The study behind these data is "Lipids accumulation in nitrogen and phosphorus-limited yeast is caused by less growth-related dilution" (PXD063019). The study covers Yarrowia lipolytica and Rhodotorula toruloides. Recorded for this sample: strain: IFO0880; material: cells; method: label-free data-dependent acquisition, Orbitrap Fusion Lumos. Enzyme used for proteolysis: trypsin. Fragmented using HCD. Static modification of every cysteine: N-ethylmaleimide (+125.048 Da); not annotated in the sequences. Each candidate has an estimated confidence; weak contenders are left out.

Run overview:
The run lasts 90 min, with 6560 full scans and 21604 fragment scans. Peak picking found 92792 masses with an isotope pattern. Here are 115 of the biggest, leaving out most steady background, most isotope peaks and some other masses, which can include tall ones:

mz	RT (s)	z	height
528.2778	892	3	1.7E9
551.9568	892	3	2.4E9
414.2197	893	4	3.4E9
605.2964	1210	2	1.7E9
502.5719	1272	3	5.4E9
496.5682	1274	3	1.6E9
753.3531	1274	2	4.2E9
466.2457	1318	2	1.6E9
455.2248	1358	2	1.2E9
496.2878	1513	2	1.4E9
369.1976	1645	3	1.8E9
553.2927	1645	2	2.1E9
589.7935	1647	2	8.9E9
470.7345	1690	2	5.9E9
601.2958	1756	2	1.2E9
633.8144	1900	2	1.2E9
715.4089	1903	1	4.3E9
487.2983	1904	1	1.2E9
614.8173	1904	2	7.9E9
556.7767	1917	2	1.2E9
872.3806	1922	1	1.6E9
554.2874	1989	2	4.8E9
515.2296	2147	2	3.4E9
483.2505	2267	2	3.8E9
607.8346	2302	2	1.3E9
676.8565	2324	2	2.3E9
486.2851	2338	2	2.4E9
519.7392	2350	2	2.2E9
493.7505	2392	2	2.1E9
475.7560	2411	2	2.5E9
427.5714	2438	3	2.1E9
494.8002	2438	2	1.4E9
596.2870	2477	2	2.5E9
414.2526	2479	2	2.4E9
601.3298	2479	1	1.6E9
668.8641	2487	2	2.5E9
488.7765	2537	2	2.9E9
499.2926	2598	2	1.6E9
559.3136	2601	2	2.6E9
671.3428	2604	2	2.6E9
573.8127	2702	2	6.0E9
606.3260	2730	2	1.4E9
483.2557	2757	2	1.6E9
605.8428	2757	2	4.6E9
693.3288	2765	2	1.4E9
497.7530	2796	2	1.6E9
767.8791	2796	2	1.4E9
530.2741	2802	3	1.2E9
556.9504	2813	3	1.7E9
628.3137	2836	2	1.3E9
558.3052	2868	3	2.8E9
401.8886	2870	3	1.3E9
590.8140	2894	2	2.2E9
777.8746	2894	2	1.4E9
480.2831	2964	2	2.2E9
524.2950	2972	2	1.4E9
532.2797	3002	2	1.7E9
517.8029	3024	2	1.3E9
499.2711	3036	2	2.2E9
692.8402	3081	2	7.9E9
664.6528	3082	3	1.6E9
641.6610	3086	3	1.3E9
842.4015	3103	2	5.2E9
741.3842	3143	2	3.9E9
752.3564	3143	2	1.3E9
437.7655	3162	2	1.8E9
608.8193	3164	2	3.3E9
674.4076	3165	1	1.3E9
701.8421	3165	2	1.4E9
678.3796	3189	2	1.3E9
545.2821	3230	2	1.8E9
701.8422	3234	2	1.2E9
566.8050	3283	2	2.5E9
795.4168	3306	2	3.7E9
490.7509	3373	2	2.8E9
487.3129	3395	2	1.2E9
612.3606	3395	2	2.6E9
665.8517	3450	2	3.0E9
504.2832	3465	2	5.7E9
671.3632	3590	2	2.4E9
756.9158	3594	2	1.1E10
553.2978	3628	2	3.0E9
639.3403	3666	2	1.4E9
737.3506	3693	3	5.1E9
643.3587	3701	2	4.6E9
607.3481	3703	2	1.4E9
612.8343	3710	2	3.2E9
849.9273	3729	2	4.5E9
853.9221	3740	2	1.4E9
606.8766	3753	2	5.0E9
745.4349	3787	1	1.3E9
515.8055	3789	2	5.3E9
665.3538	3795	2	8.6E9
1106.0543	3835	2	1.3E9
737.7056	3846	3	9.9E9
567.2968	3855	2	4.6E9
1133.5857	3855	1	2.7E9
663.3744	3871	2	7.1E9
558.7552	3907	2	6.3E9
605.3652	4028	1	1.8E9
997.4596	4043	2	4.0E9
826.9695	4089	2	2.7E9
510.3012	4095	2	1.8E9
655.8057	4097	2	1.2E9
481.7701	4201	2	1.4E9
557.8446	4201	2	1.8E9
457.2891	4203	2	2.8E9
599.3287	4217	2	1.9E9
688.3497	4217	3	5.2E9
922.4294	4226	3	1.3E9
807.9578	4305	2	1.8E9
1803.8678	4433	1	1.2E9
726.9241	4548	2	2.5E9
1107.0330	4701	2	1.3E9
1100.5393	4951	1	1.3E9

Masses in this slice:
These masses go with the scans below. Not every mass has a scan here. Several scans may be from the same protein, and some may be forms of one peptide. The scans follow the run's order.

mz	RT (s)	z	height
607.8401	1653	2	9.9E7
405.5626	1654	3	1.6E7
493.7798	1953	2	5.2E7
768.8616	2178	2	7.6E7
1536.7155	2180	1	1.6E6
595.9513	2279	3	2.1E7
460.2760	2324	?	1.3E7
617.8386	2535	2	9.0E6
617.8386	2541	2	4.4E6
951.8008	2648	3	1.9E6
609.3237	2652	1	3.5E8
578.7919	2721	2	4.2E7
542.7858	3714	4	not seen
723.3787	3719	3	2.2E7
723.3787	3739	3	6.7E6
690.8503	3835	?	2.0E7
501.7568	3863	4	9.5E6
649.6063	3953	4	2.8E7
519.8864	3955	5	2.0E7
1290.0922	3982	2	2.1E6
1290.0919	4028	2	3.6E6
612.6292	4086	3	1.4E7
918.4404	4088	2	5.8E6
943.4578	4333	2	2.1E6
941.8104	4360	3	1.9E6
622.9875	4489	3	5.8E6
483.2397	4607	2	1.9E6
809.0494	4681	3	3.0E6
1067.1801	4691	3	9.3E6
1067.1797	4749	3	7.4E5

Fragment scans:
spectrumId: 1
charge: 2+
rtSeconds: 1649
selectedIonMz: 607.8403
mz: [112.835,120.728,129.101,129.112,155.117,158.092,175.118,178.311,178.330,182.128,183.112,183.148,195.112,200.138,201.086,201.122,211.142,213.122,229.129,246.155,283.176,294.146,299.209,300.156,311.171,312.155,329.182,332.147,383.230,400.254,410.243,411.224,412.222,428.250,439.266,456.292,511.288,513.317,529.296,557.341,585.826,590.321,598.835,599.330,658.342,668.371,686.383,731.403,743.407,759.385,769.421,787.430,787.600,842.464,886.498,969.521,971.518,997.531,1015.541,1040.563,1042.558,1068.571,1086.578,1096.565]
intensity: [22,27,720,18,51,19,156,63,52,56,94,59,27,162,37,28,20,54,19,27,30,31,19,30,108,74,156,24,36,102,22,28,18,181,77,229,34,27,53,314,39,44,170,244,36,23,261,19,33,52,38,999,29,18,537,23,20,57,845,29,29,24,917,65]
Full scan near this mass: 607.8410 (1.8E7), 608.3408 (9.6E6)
Ion assignments: 129.11 [imm R], 158.09 [y1-NH3], 175.12 [y1], 182.13 [b2-H2O], 183.11 [b2-NH3], 183.15 [PL-CO internal], 200.14 [b2], 201.09 [AE internal], 201.12 [VT internal], 211.14 [PL internal], 229.13 [y2-NH3], 246.16 [y2], 300.16 [AEV internal], 311.17 [b3-H2O], 312.16 [b3-NH3], 329.18 [b3], 332.15 [TET internal], 383.23 [TPLA internal], 400.25 [a4], 410.24 [b4-H2O], 411.22 [b4-NH3], 428.25 [b4], 439.27 [y4-NH3], 456.29 [y4], 511.29 [b5-H2O], 529.30 [b5], 557.34 [y5], 598.84 [precursor-H2O++], 599.33 [precursor-NH3++], 658.34 [b6], 668.37 [y6-H2O], 686.38 [y6], 759.39 [b7], 769.42 [y7-H2O], 787.43 [y7], 886.50 [y8], 969.52 [b9], 997.53 [y9-H2O], 1015.54 [y9], 1040.56 [b10], 1068.57 [y10-H2O], 1086.58 [y10]
Interpretation: KAEVTETPLAR
Estimated confidence: 99%
Not ruled out: nothing close
Protein: COP9 signalosome complex subunit 5 (FGENESH: predicted gene_10.162, A0A0K3CIH9)

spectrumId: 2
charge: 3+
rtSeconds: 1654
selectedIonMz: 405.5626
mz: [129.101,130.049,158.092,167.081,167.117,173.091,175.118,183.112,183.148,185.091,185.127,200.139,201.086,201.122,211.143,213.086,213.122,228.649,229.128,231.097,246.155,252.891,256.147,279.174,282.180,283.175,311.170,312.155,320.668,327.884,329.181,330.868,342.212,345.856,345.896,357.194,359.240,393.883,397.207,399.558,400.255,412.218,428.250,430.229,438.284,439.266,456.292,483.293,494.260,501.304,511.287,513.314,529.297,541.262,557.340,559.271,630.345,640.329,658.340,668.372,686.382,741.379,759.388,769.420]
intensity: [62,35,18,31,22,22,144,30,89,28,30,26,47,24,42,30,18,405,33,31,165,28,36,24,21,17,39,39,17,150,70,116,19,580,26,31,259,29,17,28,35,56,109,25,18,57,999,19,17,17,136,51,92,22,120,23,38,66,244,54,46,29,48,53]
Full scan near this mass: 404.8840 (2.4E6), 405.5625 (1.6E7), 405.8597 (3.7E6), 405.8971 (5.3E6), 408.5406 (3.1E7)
The same neutral mass as scan 1, at another charge and at about the same time. Shared peaks include scan 1's b5, b6, b7, y1, y2, y4, y5 and y6.
Ion assignments: 158.09 [y1-NH3], 173.09 [AE-CO internal], 175.12 [y1], 183.11 [b2-NH3], 183.15 [PL-CO internal], 185.13 [LA internal], 200.14 [b2], 201.09 [AE internal], 201.12 [VT internal], 211.14 [PL internal], 213.09 [TE-H2O internal], 228.65 [y4++], 229.13 [y2-NH3], 231.10 [TE internal], 246.16 [y2], 256.15 [b5-H2O++], 279.17 [y5++], 282.18 [PLA internal], 311.17 [b3-H2O], 312.16 [b3-NH3], 320.67 [b6-H2O++], 329.18 [b3], 342.21 [y3-NH3], 359.24 [y3], 399.56 [precursor-H2O+++], 400.26 [a4], 428.25 [b4], 438.28 [y4-H2O], 439.27 [y4-NH3], 456.29 [y4], 501.30 [a5], 511.29 [b5-H2O], 529.30 [b5], 557.34 [y5], 630.35 [a6], 640.33 [b6-H2O], 658.34 [b6], 668.37 [y6-H2O], 686.38 [y6], 741.38 [b7-H2O], 759.39 [b7], 769.42 [y7-H2O]
Interpretation: KAEVTETPLAR
Estimated confidence: 99%
Not ruled out: nothing close
Protein: COP9 signalosome complex subunit 5 (FGENESH: predicted gene_10.162, A0A0K3CIH9)

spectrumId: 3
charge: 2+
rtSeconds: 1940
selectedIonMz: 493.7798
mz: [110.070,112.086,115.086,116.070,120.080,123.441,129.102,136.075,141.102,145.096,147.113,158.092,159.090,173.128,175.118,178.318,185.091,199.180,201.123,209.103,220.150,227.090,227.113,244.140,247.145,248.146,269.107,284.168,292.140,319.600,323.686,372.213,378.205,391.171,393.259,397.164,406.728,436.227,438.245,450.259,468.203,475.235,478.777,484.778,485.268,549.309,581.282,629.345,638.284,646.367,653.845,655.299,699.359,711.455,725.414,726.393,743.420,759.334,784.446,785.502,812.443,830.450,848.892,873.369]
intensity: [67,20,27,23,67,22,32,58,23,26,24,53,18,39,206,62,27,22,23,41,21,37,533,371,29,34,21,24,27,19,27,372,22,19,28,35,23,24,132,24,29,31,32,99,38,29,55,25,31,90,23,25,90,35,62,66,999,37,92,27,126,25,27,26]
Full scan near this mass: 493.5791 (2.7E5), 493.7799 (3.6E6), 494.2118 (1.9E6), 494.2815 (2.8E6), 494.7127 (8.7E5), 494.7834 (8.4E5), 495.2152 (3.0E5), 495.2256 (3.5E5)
Ion assignments: 112.09 [imm R-NH3], 120.08 [imm F], 158.09 [y1-NH3], 175.12 [y1], 227.11 [b2-NH3], 244.14 [b2], 323.69 [y6++], 372.21 [y7++], 406.73 [b8++], 438.25 [b4], 450.26 [y8++], 484.78 [precursor-H2O++], 485.27 [precursor-NH3++], 549.31 [y5], 629.35 [y6-NH3], 646.37 [y6], 699.36 [b7], 726.39 [y7-NH3], 743.42 [y7], 784.45 [a8], 812.44 [b8]
Interpretation: SRPPGFGLR
Estimated confidence: 85%
Not ruled out: something unlisted 15%
Protein: Small ribosomal subunit protein uS5m (FGENESH: predicted gene_9.98, A0A0K3CNY6)

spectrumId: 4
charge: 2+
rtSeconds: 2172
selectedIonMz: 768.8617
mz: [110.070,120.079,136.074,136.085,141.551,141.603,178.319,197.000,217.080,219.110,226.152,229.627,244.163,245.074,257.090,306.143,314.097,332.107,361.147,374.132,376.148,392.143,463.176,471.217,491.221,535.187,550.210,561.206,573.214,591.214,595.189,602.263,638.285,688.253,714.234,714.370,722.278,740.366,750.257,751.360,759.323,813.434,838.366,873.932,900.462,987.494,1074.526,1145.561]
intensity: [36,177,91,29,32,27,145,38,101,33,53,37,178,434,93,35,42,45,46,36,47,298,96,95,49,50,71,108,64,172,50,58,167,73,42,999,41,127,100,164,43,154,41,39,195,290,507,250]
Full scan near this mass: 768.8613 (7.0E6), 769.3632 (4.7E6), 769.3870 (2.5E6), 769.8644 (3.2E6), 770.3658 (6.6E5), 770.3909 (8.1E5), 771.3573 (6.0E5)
Ion assignments: 120.08 [imm F], 217.08 [a2], 219.11 [FA internal], 226.15 [y2-H2O], 244.16 [y2], 245.07 [b2], 306.14 [FAS internal], 374.13 [b3-H2O], 392.14 [b3], 463.18 [b4], 550.21 [b5], 714.37 [y7], 813.43 [y8], 900.46 [y9], 987.49 [y10], 1074.53 [y11], 1145.56 [y12]
Interpretation: DEFASSSVPTGSQPK
Estimated confidence: 99%
Not ruled out: nothing close
Protein: Small ribosomal subunit protein uS5m (FGENESH: predicted gene_9.98, A0A0K3CNY6)

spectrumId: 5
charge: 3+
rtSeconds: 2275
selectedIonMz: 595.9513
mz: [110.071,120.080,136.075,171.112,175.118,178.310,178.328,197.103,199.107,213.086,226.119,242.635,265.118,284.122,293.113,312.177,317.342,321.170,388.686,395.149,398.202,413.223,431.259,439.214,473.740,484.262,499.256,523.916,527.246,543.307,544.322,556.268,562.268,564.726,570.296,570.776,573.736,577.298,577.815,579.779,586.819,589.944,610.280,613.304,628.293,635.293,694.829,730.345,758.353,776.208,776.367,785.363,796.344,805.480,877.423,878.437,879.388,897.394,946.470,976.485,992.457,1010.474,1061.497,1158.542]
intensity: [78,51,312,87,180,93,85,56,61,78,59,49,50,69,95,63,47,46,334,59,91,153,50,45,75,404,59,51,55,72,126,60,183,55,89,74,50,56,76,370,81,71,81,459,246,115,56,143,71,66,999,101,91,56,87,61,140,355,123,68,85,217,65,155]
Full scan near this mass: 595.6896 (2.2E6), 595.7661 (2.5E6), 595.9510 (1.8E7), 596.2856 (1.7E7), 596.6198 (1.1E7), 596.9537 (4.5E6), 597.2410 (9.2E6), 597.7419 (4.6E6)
Ion assignments: 110.07 [imm H], 136.08 [imm Y], 171.11 [a2], 175.12 [y1], 199.11 [b2], 213.09 [PN[Deamidated] internal], 226.12 [PQ internal], 242.64 [y4++], 265.12 [YE-CO internal], 293.11 [YE internal], 312.18 [y2], 388.69 [y6++], 398.20 [b4], 413.22 [y3], 473.74 [y8++], 484.26 [y4], 527.25 [PQATE internal], 562.27 [y15+++], 570.78 [y10-H2O++], 579.78 [y10++], 589.94 [precursor-H2O+++], 610.28 [b6-H2O], 613.30 [y5], 628.29 [b6], 635.29 [y11-H2O++], 694.83 [y12++], 730.35 [y13++], 758.35 [y6-H2O], 776.37 [y6], 785.36 [y14-H2O++], 879.39 [b9-H2O], 897.39 [b9], 946.47 [y8], 992.46 [b10-H2O], 1010.47 [b10], 1061.50 [y9], 1158.54 [y10]
Interpretation: TPQATEPN[Deamidated]GIYEATHR
Estimated confidence: 99%
Not ruled out: nothing close
Protein: Salivary gland secretion 1 (FGENESH: predicted gene_14.135, A0A0K3CM42)

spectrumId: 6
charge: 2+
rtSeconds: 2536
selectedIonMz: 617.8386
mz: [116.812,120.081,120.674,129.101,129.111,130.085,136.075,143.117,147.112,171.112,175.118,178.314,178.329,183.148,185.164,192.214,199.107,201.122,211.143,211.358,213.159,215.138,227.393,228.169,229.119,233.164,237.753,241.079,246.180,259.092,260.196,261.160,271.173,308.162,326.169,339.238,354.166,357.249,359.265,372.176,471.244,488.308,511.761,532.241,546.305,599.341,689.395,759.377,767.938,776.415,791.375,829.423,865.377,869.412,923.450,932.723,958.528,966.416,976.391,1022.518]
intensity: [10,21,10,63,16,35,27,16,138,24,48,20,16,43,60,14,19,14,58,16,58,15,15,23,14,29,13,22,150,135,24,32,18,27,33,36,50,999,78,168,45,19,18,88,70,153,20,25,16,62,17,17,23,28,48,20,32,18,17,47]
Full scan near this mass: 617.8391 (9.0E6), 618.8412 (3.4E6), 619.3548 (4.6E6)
Ion assignments: 129.10 [y1-H2O], 130.09 [y1-NH3], 147.11 [y1], 185.16 [a2], 201.12 [y2-NH3], 213.16 [b2], 511.76 [y10++], 546.31 [b5], 689.40 [y7], 759.38 [y8-NH3], 776.42 [y8], 923.45 [y9], 1022.52 [y10]
Interpretation: IVVM[Oxidation]SATLDAAK
Estimated confidence: 90%
Not ruled out: nothing close
Protein: RNA helicase (AAT19DRAFT_12967, A0A2T0AD62)

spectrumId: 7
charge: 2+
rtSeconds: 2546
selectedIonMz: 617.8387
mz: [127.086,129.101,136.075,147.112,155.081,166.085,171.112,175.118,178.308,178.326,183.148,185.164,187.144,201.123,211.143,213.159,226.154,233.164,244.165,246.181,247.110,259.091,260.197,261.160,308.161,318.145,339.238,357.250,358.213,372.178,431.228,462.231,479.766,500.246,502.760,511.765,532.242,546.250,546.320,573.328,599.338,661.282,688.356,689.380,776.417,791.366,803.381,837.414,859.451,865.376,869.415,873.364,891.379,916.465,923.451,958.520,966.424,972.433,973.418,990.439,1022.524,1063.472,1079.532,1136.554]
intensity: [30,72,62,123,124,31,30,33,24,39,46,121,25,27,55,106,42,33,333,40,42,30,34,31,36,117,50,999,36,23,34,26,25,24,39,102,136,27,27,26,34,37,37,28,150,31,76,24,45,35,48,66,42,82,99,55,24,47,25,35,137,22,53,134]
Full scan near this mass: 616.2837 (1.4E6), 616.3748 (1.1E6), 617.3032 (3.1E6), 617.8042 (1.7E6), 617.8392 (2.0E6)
Same precursor as scan 6 and at about the same time. Shared peaks include scan 6's b2, y1, y7, y8, y9, y10 and y10++.
Ion assignments: 129.10 [y1-H2O], 147.11 [y1], 185.16 [a2], 201.12 [y2-NH3], 213.16 [b2], 462.23 [y9++], 479.77 [y10-CH4SO++], 502.76 [y10-H2O++], 511.77 [y10++], 689.38 [y7], 776.42 [y8], 859.45 [y9-CH4SO], 923.45 [y9], 958.52 [y10-CH4SO], 1022.52 [y10]
Interpretation: IVVM[Oxidation]SATLDAAK
Estimated confidence: 90%
Not ruled out: nothing close
Protein: RNA helicase (AAT19DRAFT_12967, A0A2T0AD62)

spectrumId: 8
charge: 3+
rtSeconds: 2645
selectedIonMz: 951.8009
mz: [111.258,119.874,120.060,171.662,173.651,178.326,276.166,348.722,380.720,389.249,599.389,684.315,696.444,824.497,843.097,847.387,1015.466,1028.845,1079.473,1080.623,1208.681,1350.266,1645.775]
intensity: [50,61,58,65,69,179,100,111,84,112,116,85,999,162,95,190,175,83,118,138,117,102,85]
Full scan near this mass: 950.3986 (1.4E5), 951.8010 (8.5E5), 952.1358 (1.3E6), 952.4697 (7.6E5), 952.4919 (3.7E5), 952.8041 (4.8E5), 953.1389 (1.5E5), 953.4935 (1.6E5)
Ion assignments: 276.17 [y2], 348.72 [y6++], 389.25 [y3], 599.39 [y5], 684.32 [b6], 696.44 [y6], 824.50 [y7], 847.39 [b7], 1015.47 [b9], 1079.47 [b19++], 1080.62 [y9], 1208.68 [y10]
Interpretation: YPHSQAYPASAESQQQQQQPPLLTR
Estimated confidence: 90%
Not ruled out: nothing close
Protein: HTH CENPB-type domain-containing protein (FGENESH: predicted gene_14.44, A0A0K3CNR3)

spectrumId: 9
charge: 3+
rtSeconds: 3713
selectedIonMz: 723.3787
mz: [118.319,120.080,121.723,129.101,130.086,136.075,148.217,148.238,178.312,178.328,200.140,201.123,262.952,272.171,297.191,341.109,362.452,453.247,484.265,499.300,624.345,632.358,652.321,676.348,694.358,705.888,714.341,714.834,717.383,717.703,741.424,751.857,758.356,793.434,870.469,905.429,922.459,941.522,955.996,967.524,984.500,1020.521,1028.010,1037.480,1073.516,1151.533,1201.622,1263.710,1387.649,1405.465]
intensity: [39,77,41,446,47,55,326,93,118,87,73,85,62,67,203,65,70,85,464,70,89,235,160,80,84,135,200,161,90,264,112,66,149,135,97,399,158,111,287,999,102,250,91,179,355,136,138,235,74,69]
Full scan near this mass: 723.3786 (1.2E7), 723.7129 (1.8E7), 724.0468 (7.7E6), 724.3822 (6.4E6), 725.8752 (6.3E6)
Ion assignments: 120.08 [imm F], 200.14 [AK internal], 272.17 [y2], 297.19 [PAK internal], 484.27 [y8++], 499.30 [y4], 632.36 [y11++], 705.89 [y12++], 717.38 [precursor-H2O+++], 717.70 [precursor-NH3+++], 741.42 [y6], 758.36 [b6], 870.47 [y7], 905.43 [b7], 956.00 [y16++], 967.52 [y8], 1020.52 [y17++], 1073.52 [b9], 1201.62 [b10], 1263.71 [y11]
Interpretation: KEEEELFPAKPEEILNPR
Estimated confidence: 99%
Not ruled out: nothing close
Protein: BY PROTMAP: gi|472586101|gb|EMS23643.1| Mpe1-like protein [Rhodosporidium toruloides NP11] gi|647395494|emb|CDR36949.1| RHTO0S02e08944g1_1 [Rhodosporidium toruloides] (FGENESH: predicted gene_1.179, A0A0K3C655)

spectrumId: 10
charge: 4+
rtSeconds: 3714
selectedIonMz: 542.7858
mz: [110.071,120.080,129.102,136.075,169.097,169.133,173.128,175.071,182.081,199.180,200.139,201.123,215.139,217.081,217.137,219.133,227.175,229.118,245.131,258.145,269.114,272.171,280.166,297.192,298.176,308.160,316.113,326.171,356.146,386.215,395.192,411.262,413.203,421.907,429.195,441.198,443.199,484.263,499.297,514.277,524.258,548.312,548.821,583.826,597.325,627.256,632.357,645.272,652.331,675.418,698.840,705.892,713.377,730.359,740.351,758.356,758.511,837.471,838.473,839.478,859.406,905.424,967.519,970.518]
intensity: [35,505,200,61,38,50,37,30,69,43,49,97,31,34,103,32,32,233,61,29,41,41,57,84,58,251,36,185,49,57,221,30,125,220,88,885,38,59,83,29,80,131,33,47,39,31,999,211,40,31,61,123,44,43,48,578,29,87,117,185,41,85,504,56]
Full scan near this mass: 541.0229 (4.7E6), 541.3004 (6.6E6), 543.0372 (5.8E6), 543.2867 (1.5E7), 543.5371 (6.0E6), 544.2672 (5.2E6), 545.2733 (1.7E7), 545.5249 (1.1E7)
Same neutral mass as scan 9, at another charge and at about the same time. The peaks in common include scan 9's b6, b7, y2, y4, y8, y8++, y11++ and y12++.
Ion assignments: 120.08 [imm F], 169.10 [PA internal], 199.18 [IL-CO internal], 200.14 [AK internal], 227.18 [IL internal], 258.15 [b2], 272.17 [y2], 297.19 [PAK internal], 356.15 [PEE internal], 386.22 [y3], 421.91 [y11+++], 484.26 [y8++], 499.30 [y4], 548.31 [y9++], 583.83 [y10++], 627.26 [b5-H2O], 632.36 [y11++], 645.27 [b5], 652.33 [PAKPEE internal], 705.89 [y12++], 730.36 [a6], 740.35 [b6-H2O], 758.36 [b6], 905.42 [b7], 967.52 [y8]
Interpretation: KEEEELFPAKPEEILNPR
Estimated confidence: 99%
Not ruled out: nothing close
Protein: BY PROTMAP: gi|472586101|gb|EMS23643.1| Mpe1-like protein [Rhodosporidium toruloides NP11] gi|647395494|emb|CDR36949.1| RHTO0S02e08944g1_1 [Rhodosporidium toruloides] (FGENESH: predicted gene_1.179, A0A0K3C655)

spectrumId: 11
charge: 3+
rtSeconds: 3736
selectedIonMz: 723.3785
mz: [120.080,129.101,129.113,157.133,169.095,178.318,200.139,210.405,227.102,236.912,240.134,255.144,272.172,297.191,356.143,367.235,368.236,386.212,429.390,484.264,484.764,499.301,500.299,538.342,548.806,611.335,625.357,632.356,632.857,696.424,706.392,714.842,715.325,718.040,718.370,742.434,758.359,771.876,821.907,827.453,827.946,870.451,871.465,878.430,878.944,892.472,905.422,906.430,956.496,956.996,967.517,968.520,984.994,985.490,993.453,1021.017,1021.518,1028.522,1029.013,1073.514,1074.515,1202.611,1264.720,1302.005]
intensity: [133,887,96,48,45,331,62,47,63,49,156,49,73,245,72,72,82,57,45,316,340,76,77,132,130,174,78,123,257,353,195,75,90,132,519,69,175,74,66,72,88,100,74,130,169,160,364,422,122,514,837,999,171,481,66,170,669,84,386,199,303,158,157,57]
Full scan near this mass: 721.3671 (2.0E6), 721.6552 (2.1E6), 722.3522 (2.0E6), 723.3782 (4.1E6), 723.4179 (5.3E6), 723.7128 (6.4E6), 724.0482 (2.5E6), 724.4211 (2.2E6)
Same neutral mass as scan 10, at another charge and at about the same time. Recurring here: that scan's b6, b7, y2, y3, y4, y8, y8++ and y11++.
Ion assignments: 120.08 [imm F], 129.11 [imm R], 240.13 [b2-H2O], 255.14 [y2-NH3], 272.17 [y2], 297.19 [PAK internal], 356.14 [PEE internal], 386.21 [y3], 484.26 [y8++], 484.76 [y8++ iso1], 499.30 [y4], 632.36 [y11++], 758.36 [b6], 870.45 [y7], 905.42 [b7], 967.52 [y8], 968.52 [y8 iso1], 1073.51 [b9]
Interpretation: KEEEELFPAKPEEILNPR
Estimated confidence: 90%
Not ruled out: nothing close
Protein: BY PROTMAP: gi|472586101|gb|EMS23643.1| Mpe1-like protein [Rhodosporidium toruloides NP11] gi|647395494|emb|CDR36949.1| RHTO0S02e08944g1_1 [Rhodosporidium toruloides] (FGENESH: predicted gene_1.179, A0A0K3C655)

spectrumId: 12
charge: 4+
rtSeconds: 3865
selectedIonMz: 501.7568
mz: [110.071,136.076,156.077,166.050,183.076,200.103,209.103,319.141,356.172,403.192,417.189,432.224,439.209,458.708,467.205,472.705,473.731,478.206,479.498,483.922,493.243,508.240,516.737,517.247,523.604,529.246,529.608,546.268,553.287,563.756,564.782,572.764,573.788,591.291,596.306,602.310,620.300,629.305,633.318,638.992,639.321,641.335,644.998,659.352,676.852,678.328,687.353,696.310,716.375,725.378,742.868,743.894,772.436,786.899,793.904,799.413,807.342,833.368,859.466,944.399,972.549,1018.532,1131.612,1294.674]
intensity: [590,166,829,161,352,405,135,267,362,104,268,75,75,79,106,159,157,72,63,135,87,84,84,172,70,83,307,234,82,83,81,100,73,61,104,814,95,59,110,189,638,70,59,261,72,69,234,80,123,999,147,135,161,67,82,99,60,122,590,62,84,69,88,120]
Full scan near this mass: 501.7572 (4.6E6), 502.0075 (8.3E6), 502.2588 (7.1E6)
Ion assignments: 110.07 [imm H], 136.08 [imm Y], 156.08 [y1], 183.08 [b2-NH3], 200.10 [b2], 209.10 [AH internal], 319.14 [y2], 356.17 [FAH internal], 432.22 [y3], 478.21 [PAGDH internal], 483.92 [y13+++], 516.74 [b10++], 529.25 [y4-NH3], 529.61 [y14+++], 546.27 [y4], 553.29 [y15+++], 591.29 [PAGDHL internal], 602.31 [y16+++], 641.34 [y11++], 645.00 [y17+++], 659.35 [y5], 676.85 [y12++], 716.38 [y13-H2O++], 725.38 [y13++], 772.44 [y6], 786.90 [b15++], 793.90 [y14++], 859.47 [y7], 972.55 [y8]
Interpretation: AQFAHPAGDHLSLLNLYH
Estimated confidence: 99%
Not ruled out: nothing close
Protein: RNA helicase (AAT19DRAFT_12967, A0A2T0AD62)

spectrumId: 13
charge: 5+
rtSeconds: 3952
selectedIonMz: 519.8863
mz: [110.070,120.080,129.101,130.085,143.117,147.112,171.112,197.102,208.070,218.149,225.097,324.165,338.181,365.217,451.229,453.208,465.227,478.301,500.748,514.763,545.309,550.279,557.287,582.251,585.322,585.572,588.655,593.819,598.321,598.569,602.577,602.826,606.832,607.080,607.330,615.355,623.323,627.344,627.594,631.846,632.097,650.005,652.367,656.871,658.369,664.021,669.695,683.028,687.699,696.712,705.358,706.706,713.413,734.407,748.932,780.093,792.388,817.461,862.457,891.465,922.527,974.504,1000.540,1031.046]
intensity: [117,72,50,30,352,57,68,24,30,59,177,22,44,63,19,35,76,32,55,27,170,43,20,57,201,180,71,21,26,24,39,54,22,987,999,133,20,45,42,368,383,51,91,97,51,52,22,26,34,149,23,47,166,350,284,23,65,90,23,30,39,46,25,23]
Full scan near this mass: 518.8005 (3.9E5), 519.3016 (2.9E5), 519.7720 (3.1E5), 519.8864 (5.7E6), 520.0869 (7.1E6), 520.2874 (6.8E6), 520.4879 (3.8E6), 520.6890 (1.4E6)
Ion assignments: 110.07 [imm H], 120.08 [imm F], 129.10 [y1-H2O], 130.09 [y1-NH3], 143.12 [a2], 147.11 [y1], 171.11 [b2], 197.10 [SH-CO internal], 218.15 [y2], 225.10 [SH internal], 324.17 [VSH internal], 338.18 [SHL internal], 365.22 [y3], 453.21 [SHLD internal], 478.30 [y4], 545.31 [y15+++], 550.28 [b10++], 588.66 [b17+++], 615.36 [y17+++], 656.87 [y12++], 658.37 [y18+++], 664.02 [b19+++], 696.71 [y19+++], 706.71 [b20+++], 713.41 [y13++], 734.41 [y20+++], 748.93 [y14++], 780.09 [y21+++], 817.46 [y15++], 922.53 [y17++], 1000.54 [y9]
Interpretation: AVSHLDEPLHALVGRPAPEQIFAK
Estimated confidence: 99%
Not ruled out: nothing close
Protein: Salivary gland secretion 1 (FGENESH: predicted gene_14.135, A0A0K3CM42)

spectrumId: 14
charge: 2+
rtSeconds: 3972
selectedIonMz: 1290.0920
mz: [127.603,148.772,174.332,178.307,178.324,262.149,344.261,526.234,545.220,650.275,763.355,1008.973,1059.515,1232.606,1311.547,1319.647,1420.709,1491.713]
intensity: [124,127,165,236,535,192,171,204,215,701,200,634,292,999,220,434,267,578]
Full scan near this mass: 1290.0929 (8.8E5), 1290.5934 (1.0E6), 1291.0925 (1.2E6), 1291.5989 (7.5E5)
Ion assignments: 262.15 [y2], 526.23 [PTCV internal], 545.22 [b6-H2O], 650.28 [y6], 763.36 [y7], 1008.97 [y19++], 1059.52 [y20++], 1232.61 [y12], 1319.65 [y13], 1420.71 [y14], 1491.71 [y15]
Interpretation: ESSSATPTCVATSPSLTAIGTDDSR
Estimated confidence: 90%
Not ruled out: nothing close
Protein: Small ribosomal subunit protein uS5m (FGENESH: predicted gene_9.98, A0A0K3CNY6)

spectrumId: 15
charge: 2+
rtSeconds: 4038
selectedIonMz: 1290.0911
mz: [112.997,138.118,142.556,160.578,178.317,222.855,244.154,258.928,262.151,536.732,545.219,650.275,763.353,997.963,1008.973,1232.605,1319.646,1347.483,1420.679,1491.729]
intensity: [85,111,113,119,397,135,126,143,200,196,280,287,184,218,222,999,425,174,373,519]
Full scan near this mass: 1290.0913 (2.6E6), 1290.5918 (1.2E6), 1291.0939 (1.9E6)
Same precursor as scan 14. Shared peaks include that scan's y2, y6, y7, y12, y13, y14, y15 and y19++.
Ion assignments: 262.15 [y2], 545.22 [b6-H2O], 650.28 [y6], 763.35 [y7], 1008.97 [y19++], 1232.61 [y12], 1319.65 [y13], 1420.68 [y14], 1491.73 [y15]
Interpretation: ESSSATPTCVATSPSLTAIGTDDSR
Estimated confidence: 90%
Not ruled out: nothing close
Protein: Small ribosomal subunit protein uS5m (FGENESH: predicted gene_9.98, A0A0K3CNY6)

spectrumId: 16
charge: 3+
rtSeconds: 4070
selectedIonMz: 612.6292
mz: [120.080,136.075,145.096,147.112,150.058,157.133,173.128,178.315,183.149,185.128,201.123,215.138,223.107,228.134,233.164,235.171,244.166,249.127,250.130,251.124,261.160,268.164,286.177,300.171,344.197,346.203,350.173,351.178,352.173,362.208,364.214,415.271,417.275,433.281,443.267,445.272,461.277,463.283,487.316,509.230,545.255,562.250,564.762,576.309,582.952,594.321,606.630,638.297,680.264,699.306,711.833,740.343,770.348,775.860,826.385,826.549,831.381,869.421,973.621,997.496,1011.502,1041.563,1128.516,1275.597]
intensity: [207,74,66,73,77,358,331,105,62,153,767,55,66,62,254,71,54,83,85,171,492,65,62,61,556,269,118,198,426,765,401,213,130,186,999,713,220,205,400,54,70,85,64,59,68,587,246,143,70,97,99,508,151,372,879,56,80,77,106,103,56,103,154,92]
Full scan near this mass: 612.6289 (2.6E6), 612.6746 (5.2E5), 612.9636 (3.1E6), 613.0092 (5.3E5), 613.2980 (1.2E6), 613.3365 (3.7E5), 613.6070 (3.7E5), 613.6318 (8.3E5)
Ion assignments: 120.08 [imm F], 147.11 [y1], 157.13 [a2], 185.13 [b2], 268.16 [b3-H2O], 286.18 [b3], 562.25 [y5], 564.76 [y10++], 606.63 [precursor-H2O+++], 638.30 [y11++], 699.31 [y6], 711.83 [y12++], 740.34 [y13++], 770.35 [y7], 775.86 [y14++], 826.39 [y15++], 869.42 [y8], 1128.52 [y10], 1275.60 [y11]
Interpretation: ALTAGFFMQVAHNEGDK
Estimated confidence: 99%
Not ruled out: nothing close
Protein: RNA helicase (AAT19DRAFT_12967, A0A2T0AD62)

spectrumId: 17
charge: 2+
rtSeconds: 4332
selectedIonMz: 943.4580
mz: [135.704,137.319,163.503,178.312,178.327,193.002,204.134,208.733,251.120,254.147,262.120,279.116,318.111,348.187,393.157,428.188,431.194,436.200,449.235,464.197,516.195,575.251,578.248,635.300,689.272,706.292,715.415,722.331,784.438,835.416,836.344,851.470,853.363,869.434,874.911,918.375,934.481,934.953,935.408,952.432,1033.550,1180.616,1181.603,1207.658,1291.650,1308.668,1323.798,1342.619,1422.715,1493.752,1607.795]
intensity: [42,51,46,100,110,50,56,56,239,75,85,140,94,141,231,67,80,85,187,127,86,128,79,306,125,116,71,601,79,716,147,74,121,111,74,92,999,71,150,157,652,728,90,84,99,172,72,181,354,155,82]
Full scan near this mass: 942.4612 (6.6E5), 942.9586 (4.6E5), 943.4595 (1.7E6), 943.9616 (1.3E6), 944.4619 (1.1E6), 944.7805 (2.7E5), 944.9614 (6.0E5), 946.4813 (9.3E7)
Ion assignments: 204.13 [y2], 251.12 [a2], 262.12 [FN internal], 279.12 [b2], 348.19 [y4], 393.16 [b3], 428.19 [NANQ internal], 436.20 [a4], 449.24 [y5], 464.20 [b4], 635.30 [y7], 689.27 [b6-NH3], 706.29 [b6], 722.33 [y8], 835.42 [y9], 836.34 [b7-NH3], 853.36 [b7], 934.48 [y10], 934.95 [precursor-NH3++], 935.41 [b8-NH3], 952.43 [b8], 1033.55 [y11], 1180.62 [y12], 1291.65 [y13-NH3], 1308.67 [y13], 1422.72 [y14], 1493.75 [y15], 1607.80 [y16]
Interpretation: MFNANQFVVLSGETGSGK
Estimated confidence: 99%
Not ruled out: nothing close
Protein: RNA helicase (AAT19DRAFT_12967, A0A2T0AD62)

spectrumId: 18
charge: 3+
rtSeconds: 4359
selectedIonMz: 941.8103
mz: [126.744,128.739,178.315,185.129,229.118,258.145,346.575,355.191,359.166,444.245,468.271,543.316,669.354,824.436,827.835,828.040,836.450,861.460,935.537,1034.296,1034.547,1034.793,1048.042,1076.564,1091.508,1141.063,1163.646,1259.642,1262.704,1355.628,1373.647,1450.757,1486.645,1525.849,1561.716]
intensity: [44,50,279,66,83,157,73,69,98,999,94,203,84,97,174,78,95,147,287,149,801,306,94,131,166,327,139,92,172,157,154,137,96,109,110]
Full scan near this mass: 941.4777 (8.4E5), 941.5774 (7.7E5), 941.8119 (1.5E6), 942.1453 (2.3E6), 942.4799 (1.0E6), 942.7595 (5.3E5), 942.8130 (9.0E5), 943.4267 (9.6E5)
Ion assignments: 229.12 [LD internal], 258.15 [y2-H2O], 444.25 [y4], 468.27 [b9++], 543.32 [y5], 836.45 [b8], 935.54 [b9], 1091.51 [b22++], 1141.06 [b23++], 1163.65 [b11], 1262.70 [b12], 1355.63 [y14-H2O], 1373.65 [y14], 1450.76 [b14], 1561.72 [y16]
Interpretation: SRPPLDVAVVEVGMGGSEDATNVVPAEK
Estimated confidence: 90%
Not ruled out: nothing close
Protein: FolC protein (AAT19DRAFT_10460, A0A2S9ZYT4)

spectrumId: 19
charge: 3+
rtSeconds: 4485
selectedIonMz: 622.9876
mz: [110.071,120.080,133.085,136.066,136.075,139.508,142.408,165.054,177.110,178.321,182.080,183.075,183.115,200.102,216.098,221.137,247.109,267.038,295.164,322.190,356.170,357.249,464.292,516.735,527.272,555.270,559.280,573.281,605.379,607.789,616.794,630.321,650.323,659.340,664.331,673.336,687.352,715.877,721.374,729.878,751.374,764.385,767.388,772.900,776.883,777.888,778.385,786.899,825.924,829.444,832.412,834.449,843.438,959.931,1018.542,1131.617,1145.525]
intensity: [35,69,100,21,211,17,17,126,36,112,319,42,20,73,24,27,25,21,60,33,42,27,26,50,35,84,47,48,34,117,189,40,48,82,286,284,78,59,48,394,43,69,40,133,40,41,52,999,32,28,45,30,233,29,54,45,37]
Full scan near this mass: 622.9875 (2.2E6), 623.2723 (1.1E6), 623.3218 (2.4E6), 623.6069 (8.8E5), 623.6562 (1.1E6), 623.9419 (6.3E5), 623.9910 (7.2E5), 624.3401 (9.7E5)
Relative to scan 12, this peptide measures about 137.06 Da lighter. Shared peaks include that scan's b2, b10++ and b15++. Moved by the same mass: scan 12's y2 to 182.08 (y1 here), y3 to 295.16 (y2 here).
Ion assignments: 110.07 [imm H], 120.08 [imm F], 136.08 [imm Y], 182.08 [y1], 183.08 [b2-NH3], 200.10 [b2], 295.16 [y2], 356.17 [FAH internal], 516.74 [b10++], 527.27 [a5], 555.27 [b5], 573.28 [b11++], 607.79 [b12-H2O++], 616.79 [b12++], 664.33 [b13-H2O++], 673.34 [b13++], 721.37 [b14-NH3++], 729.88 [b14++], 777.89 [b15-H2O++], 778.39 [b15-NH3++], 786.90 [b15++], 825.92 [y15-NH3++], 834.45 [b16-H2O++], 843.44 [b16++]
Interpretation: AQFAHPAGDHLSLLNLY
Estimated confidence: 99%
Not ruled out: nothing close
Protein: RNA helicase (AAT19DRAFT_12967, A0A2T0AD62)

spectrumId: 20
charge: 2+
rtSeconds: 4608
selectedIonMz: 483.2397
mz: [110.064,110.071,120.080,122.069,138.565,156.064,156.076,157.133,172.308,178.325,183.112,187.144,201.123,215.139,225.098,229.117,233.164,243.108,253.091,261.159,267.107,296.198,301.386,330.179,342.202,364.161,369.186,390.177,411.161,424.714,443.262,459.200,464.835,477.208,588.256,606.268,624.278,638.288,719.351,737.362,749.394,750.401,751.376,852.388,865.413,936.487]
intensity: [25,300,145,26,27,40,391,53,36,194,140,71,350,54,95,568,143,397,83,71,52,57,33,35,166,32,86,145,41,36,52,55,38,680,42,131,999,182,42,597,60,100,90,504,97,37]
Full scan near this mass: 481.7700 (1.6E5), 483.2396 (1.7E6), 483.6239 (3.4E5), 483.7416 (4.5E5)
Ion assignments: 110.07 [imm H], 120.08 [imm F], 156.08 [y1], 201.12 [a2], 225.10 [y2-H2O], 229.12 [b2], 233.16 [IF-CO internal], 243.11 [y2], 261.16 [IF internal], 342.20 [b3], 369.19 [y6++], 390.18 [y3], 459.20 [y4-H2O], 477.21 [y4], 606.27 [y5-H2O], 624.28 [y5], 719.35 [y6-H2O], 737.36 [y6], 852.39 [y7]
Interpretation: LDIFSFSH
Estimated confidence: 99%
Not ruled out: nothing close
Protein: Protein-serine/threonine kinase (RHTO0S_04e04962g, A0A061AP87)

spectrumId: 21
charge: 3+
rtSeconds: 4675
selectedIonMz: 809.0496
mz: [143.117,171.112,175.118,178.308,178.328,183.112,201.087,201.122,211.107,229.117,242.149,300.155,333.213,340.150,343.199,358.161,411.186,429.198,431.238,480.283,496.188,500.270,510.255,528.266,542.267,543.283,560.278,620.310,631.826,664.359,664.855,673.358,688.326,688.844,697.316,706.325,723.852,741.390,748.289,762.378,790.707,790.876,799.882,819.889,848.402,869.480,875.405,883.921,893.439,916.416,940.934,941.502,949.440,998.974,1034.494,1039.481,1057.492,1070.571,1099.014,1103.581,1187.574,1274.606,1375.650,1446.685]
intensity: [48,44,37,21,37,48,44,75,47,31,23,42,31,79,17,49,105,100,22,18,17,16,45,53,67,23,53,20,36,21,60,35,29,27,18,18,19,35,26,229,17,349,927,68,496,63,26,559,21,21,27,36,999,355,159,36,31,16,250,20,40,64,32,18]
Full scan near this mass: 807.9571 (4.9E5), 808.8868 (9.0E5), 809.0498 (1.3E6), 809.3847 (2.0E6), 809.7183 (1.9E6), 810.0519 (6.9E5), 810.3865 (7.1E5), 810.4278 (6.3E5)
Ion assignments: 143.12 [AV-CO internal], 171.11 [AV internal], 175.12 [y1], 201.09 [EA internal], 201.12 [a2], 211.11 [b2-H2O], 229.12 [b2], 300.16 [VEA internal], 340.15 [b3-H2O], 358.16 [b3], 411.19 [b4-H2O], 429.20 [b4], 500.27 [a5], 510.26 [b5-H2O], 528.27 [b5], 620.31 [y5], 631.83 [y10++], 688.84 [y11++], 762.38 [y12++], 819.89 [y13++], 848.40 [y14++], 875.41 [y15-NH3++], 883.92 [y15++], 940.93 [y16-NH3++], 949.44 [y16++], 998.97 [y17++], 1034.49 [y18++], 1099.01 [y19++]
Interpretation: EVEAVMAGDFNPFNQRPFSNR
Estimated confidence: 99%
Not ruled out: nothing close
Protein: RNA helicase (AAT19DRAFT_12967, A0A2T0AD62)

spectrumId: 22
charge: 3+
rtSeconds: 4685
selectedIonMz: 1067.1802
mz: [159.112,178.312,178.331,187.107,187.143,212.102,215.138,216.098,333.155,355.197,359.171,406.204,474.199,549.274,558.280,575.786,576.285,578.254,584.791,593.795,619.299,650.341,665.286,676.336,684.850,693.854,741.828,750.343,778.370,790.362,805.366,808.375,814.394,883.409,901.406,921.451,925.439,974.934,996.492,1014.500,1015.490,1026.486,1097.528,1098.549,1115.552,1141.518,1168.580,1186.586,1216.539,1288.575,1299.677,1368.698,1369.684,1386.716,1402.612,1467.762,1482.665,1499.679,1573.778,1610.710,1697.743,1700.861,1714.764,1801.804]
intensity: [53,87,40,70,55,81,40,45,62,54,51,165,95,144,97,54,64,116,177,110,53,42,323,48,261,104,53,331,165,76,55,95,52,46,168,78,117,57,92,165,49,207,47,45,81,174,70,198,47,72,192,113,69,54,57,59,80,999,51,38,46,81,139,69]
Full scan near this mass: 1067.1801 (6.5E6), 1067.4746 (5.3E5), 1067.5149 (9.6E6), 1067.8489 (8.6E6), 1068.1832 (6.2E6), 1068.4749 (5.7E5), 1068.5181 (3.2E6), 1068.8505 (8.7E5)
Ion assignments: 159.11 [SV-CO internal], 187.11 [SV internal], 187.14 [a2], 212.10 [PN internal], 215.14 [b2], 216.10 [SQ internal], 359.17 [PNF internal], 406.20 [y4], 474.20 [PNFD internal], 549.27 [b10-H2O++], 558.28 [b10++], 578.25 [y6], 584.79 [b11-H2O++], 593.80 [b11++], 650.34 [b12++], 665.29 [y7], 684.85 [b13-H2O++], 693.85 [b13++], 741.83 [y14-NH3++], 750.34 [y14++], 778.37 [y8], 805.37 [y15-H2O++], 814.39 [b7], 883.41 [b8-H2O], 901.41 [b8], 925.44 [y9], 996.49 [b9-H2O], 1014.50 [b9], 1026.49 [y10], 1097.53 [b10-H2O], 1115.55 [b10], 1141.52 [y11], 1168.58 [b11-H2O], 1186.59 [b11], 1288.58 [y12], 1299.68 [b12], 1368.70 [b13-H2O], 1369.68 [b13-NH3], 1386.72 [b13], 1402.61 [y13], 1467.76 [b14-H2O], 1482.67 [y14-NH3], 1499.68 [y14], 1610.71 [y15-NH3], 1697.74 [y16-NH3], 1700.86 [b16], 1714.76 [y16]
Interpretation: TLYGHQNSITALSVSQPNFDTFISGDSSGR
Estimated confidence: 99%
Not ruled out: nothing close
Protein: Small ribosomal subunit protein uS5m (FGENESH: predicted gene_9.98, A0A0K3CNY6)

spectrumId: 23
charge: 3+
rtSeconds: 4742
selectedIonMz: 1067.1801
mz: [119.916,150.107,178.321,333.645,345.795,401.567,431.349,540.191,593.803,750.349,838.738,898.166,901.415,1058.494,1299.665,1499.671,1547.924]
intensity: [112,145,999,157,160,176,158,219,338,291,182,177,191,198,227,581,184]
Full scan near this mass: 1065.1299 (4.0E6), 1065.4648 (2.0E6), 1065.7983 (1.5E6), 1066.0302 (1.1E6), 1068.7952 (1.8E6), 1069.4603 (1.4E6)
Same precursor as scan 22. The peaks in common include that scan's b8, b11++, b12, y14 and y14++.
Ion assignments: 593.80 [b11++], 750.35 [y14++], 901.42 [b8], 1299.67 [b12], 1499.67 [y14]
Interpretation: TLYGHQNSITALSVSQPNFDTFISGDSSGR
Estimated confidence: 60%
Not ruled out: something unlisted 40%
Protein: Small ribosomal subunit protein uS5m (FGENESH: predicted gene_9.98, A0A0K3CNY6), if the peptide is right

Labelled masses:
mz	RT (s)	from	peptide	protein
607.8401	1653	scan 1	KAEVTETPLAR	COP9 signalosome complex subunit 5 (A0A0K3CIH9)
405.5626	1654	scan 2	KAEVTETPLAR	COP9 signalosome complex subunit 5 (A0A0K3CIH9)
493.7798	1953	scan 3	SRPPGFGLR	Small ribosomal subunit protein uS5m (A0A0K3CNY6)
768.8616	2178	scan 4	DEFASSSVPTGSQPK	Small ribosomal subunit protein uS5m (A0A0K3CNY6)
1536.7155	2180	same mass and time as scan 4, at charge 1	DEFASSSVPTGSQPK	Small ribosomal subunit protein uS5m (A0A0K3CNY6)
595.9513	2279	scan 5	TPQATEPN[Deamidated]GIYEATHR	Salivary gland secretion 1 (A0A0K3CM42)
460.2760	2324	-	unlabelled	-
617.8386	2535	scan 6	IVVM[Oxidation]SATLDAAK	RNA helicase (A0A2T0AD62)
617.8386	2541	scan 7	IVVM[Oxidation]SATLDAAK	RNA helicase (A0A2T0AD62)
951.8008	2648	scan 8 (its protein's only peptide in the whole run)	YPHSQAYPASAESQQQQQQPPLLTR	HTH CENPB-type domain-containing protein (A0A0K3CNR3) (rests on one peptide)
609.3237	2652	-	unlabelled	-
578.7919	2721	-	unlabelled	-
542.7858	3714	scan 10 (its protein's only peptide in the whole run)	KEEEELFPAKPEEILNPR	BY PROTMAP: gi|472586101|gb|EMS23643.1| Mpe1-like protein [Rhodosporidium toruloides NP11] gi|647395494|emb|CDR36949.1| RHTO0S02e08944g1_1 [Rhodosporidium toruloides] (A0A0K3C655) (rests on one peptide)
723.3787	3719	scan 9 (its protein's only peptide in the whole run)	KEEEELFPAKPEEILNPR	BY PROTMAP: gi|472586101|gb|EMS23643.1| Mpe1-like protein [Rhodosporidium toruloides NP11] gi|647395494|emb|CDR36949.1| RHTO0S02e08944g1_1 [Rhodosporidium toruloides] (A0A0K3C655) (rests on one peptide)
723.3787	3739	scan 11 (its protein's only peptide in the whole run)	KEEEELFPAKPEEILNPR	BY PROTMAP: gi|472586101|gb|EMS23643.1| Mpe1-like protein [Rhodosporidium toruloides NP11] gi|647395494|emb|CDR36949.1| RHTO0S02e08944g1_1 [Rhodosporidium toruloides] (A0A0K3C655) (rests on one peptide)
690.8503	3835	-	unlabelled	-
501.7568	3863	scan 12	AQFAHPAGDHLSLLNLYH	RNA helicase (A0A2T0AD62)
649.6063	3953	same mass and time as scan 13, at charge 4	AVSHLDEPLHALVGRPAPEQIFAK	Salivary gland secretion 1 (A0A0K3CM42)
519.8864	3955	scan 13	AVSHLDEPLHALVGRPAPEQIFAK	Salivary gland secretion 1 (A0A0K3CM42)
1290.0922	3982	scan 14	ESSSATPTCVATSPSLTAIGTDDSR	Small ribosomal subunit protein uS5m (A0A0K3CNY6)
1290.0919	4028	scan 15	ESSSATPTCVATSPSLTAIGTDDSR	Small ribosomal subunit protein uS5m (A0A0K3CNY6)
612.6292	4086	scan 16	ALTAGFFMQVAHNEGDK	RNA helicase (A0A2T0AD62)
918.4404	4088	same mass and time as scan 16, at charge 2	ALTAGFFMQVAHNEGDK	RNA helicase (A0A2T0AD62)
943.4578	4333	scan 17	MFNANQFVVLSGETGSGK	RNA helicase (A0A2T0AD62)
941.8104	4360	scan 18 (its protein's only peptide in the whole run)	SRPPLDVAVVEVGMGGSEDATNVVPAEK	FolC protein (A0A2S9ZYT4) (rests on one peptide)
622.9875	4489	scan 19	AQFAHPAGDHLSLLNLY	RNA helicase (A0A2T0AD62)
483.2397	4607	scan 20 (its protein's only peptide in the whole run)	LDIFSFSH	Protein-serine/threonine kinase (A0A061AP87) (rests on one peptide)
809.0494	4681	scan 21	EVEAVMAGDFNPFNQRPFSNR	RNA helicase (A0A2T0AD62)
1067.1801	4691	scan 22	TLYGHQNSITALSVSQPNFDTFISGDSSGR	Small ribosomal subunit protein uS5m (A0A0K3CNY6)
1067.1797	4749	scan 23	TLYGHQNSITALSVSQPNFDTFISGDSSGR (uncertain)	Small ribosomal subunit protein uS5m (A0A0K3CNY6), if the peptide is right

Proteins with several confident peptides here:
- Scans 3, 4, 14, 15 and 22: 4 peptides of Small ribosomal subunit protein uS5m (FGENESH: predicted gene_9.98, A0A0K3CNY6). These scans cover residues 257-265, 701-730, 778-792 and 830-854 of its 992 residues. Scan 23 may belong here too.
- Scans 5 and 13: 2 peptides of Salivary gland secretion 1 (FGENESH: predicted gene_14.135, A0A0K3CM42). These scans cover residues 122-145 and 194-209 of its 603 residues.
- Scans 6, 7, 12, 16, 17, 19 and 21: 6 peptides of RNA helicase (AAT19DRAFT_12967, A0A2T0AD62). These scans cover residues 53-73, 96-113, 236-247, 563-580 and 639-655 of its 825 residues.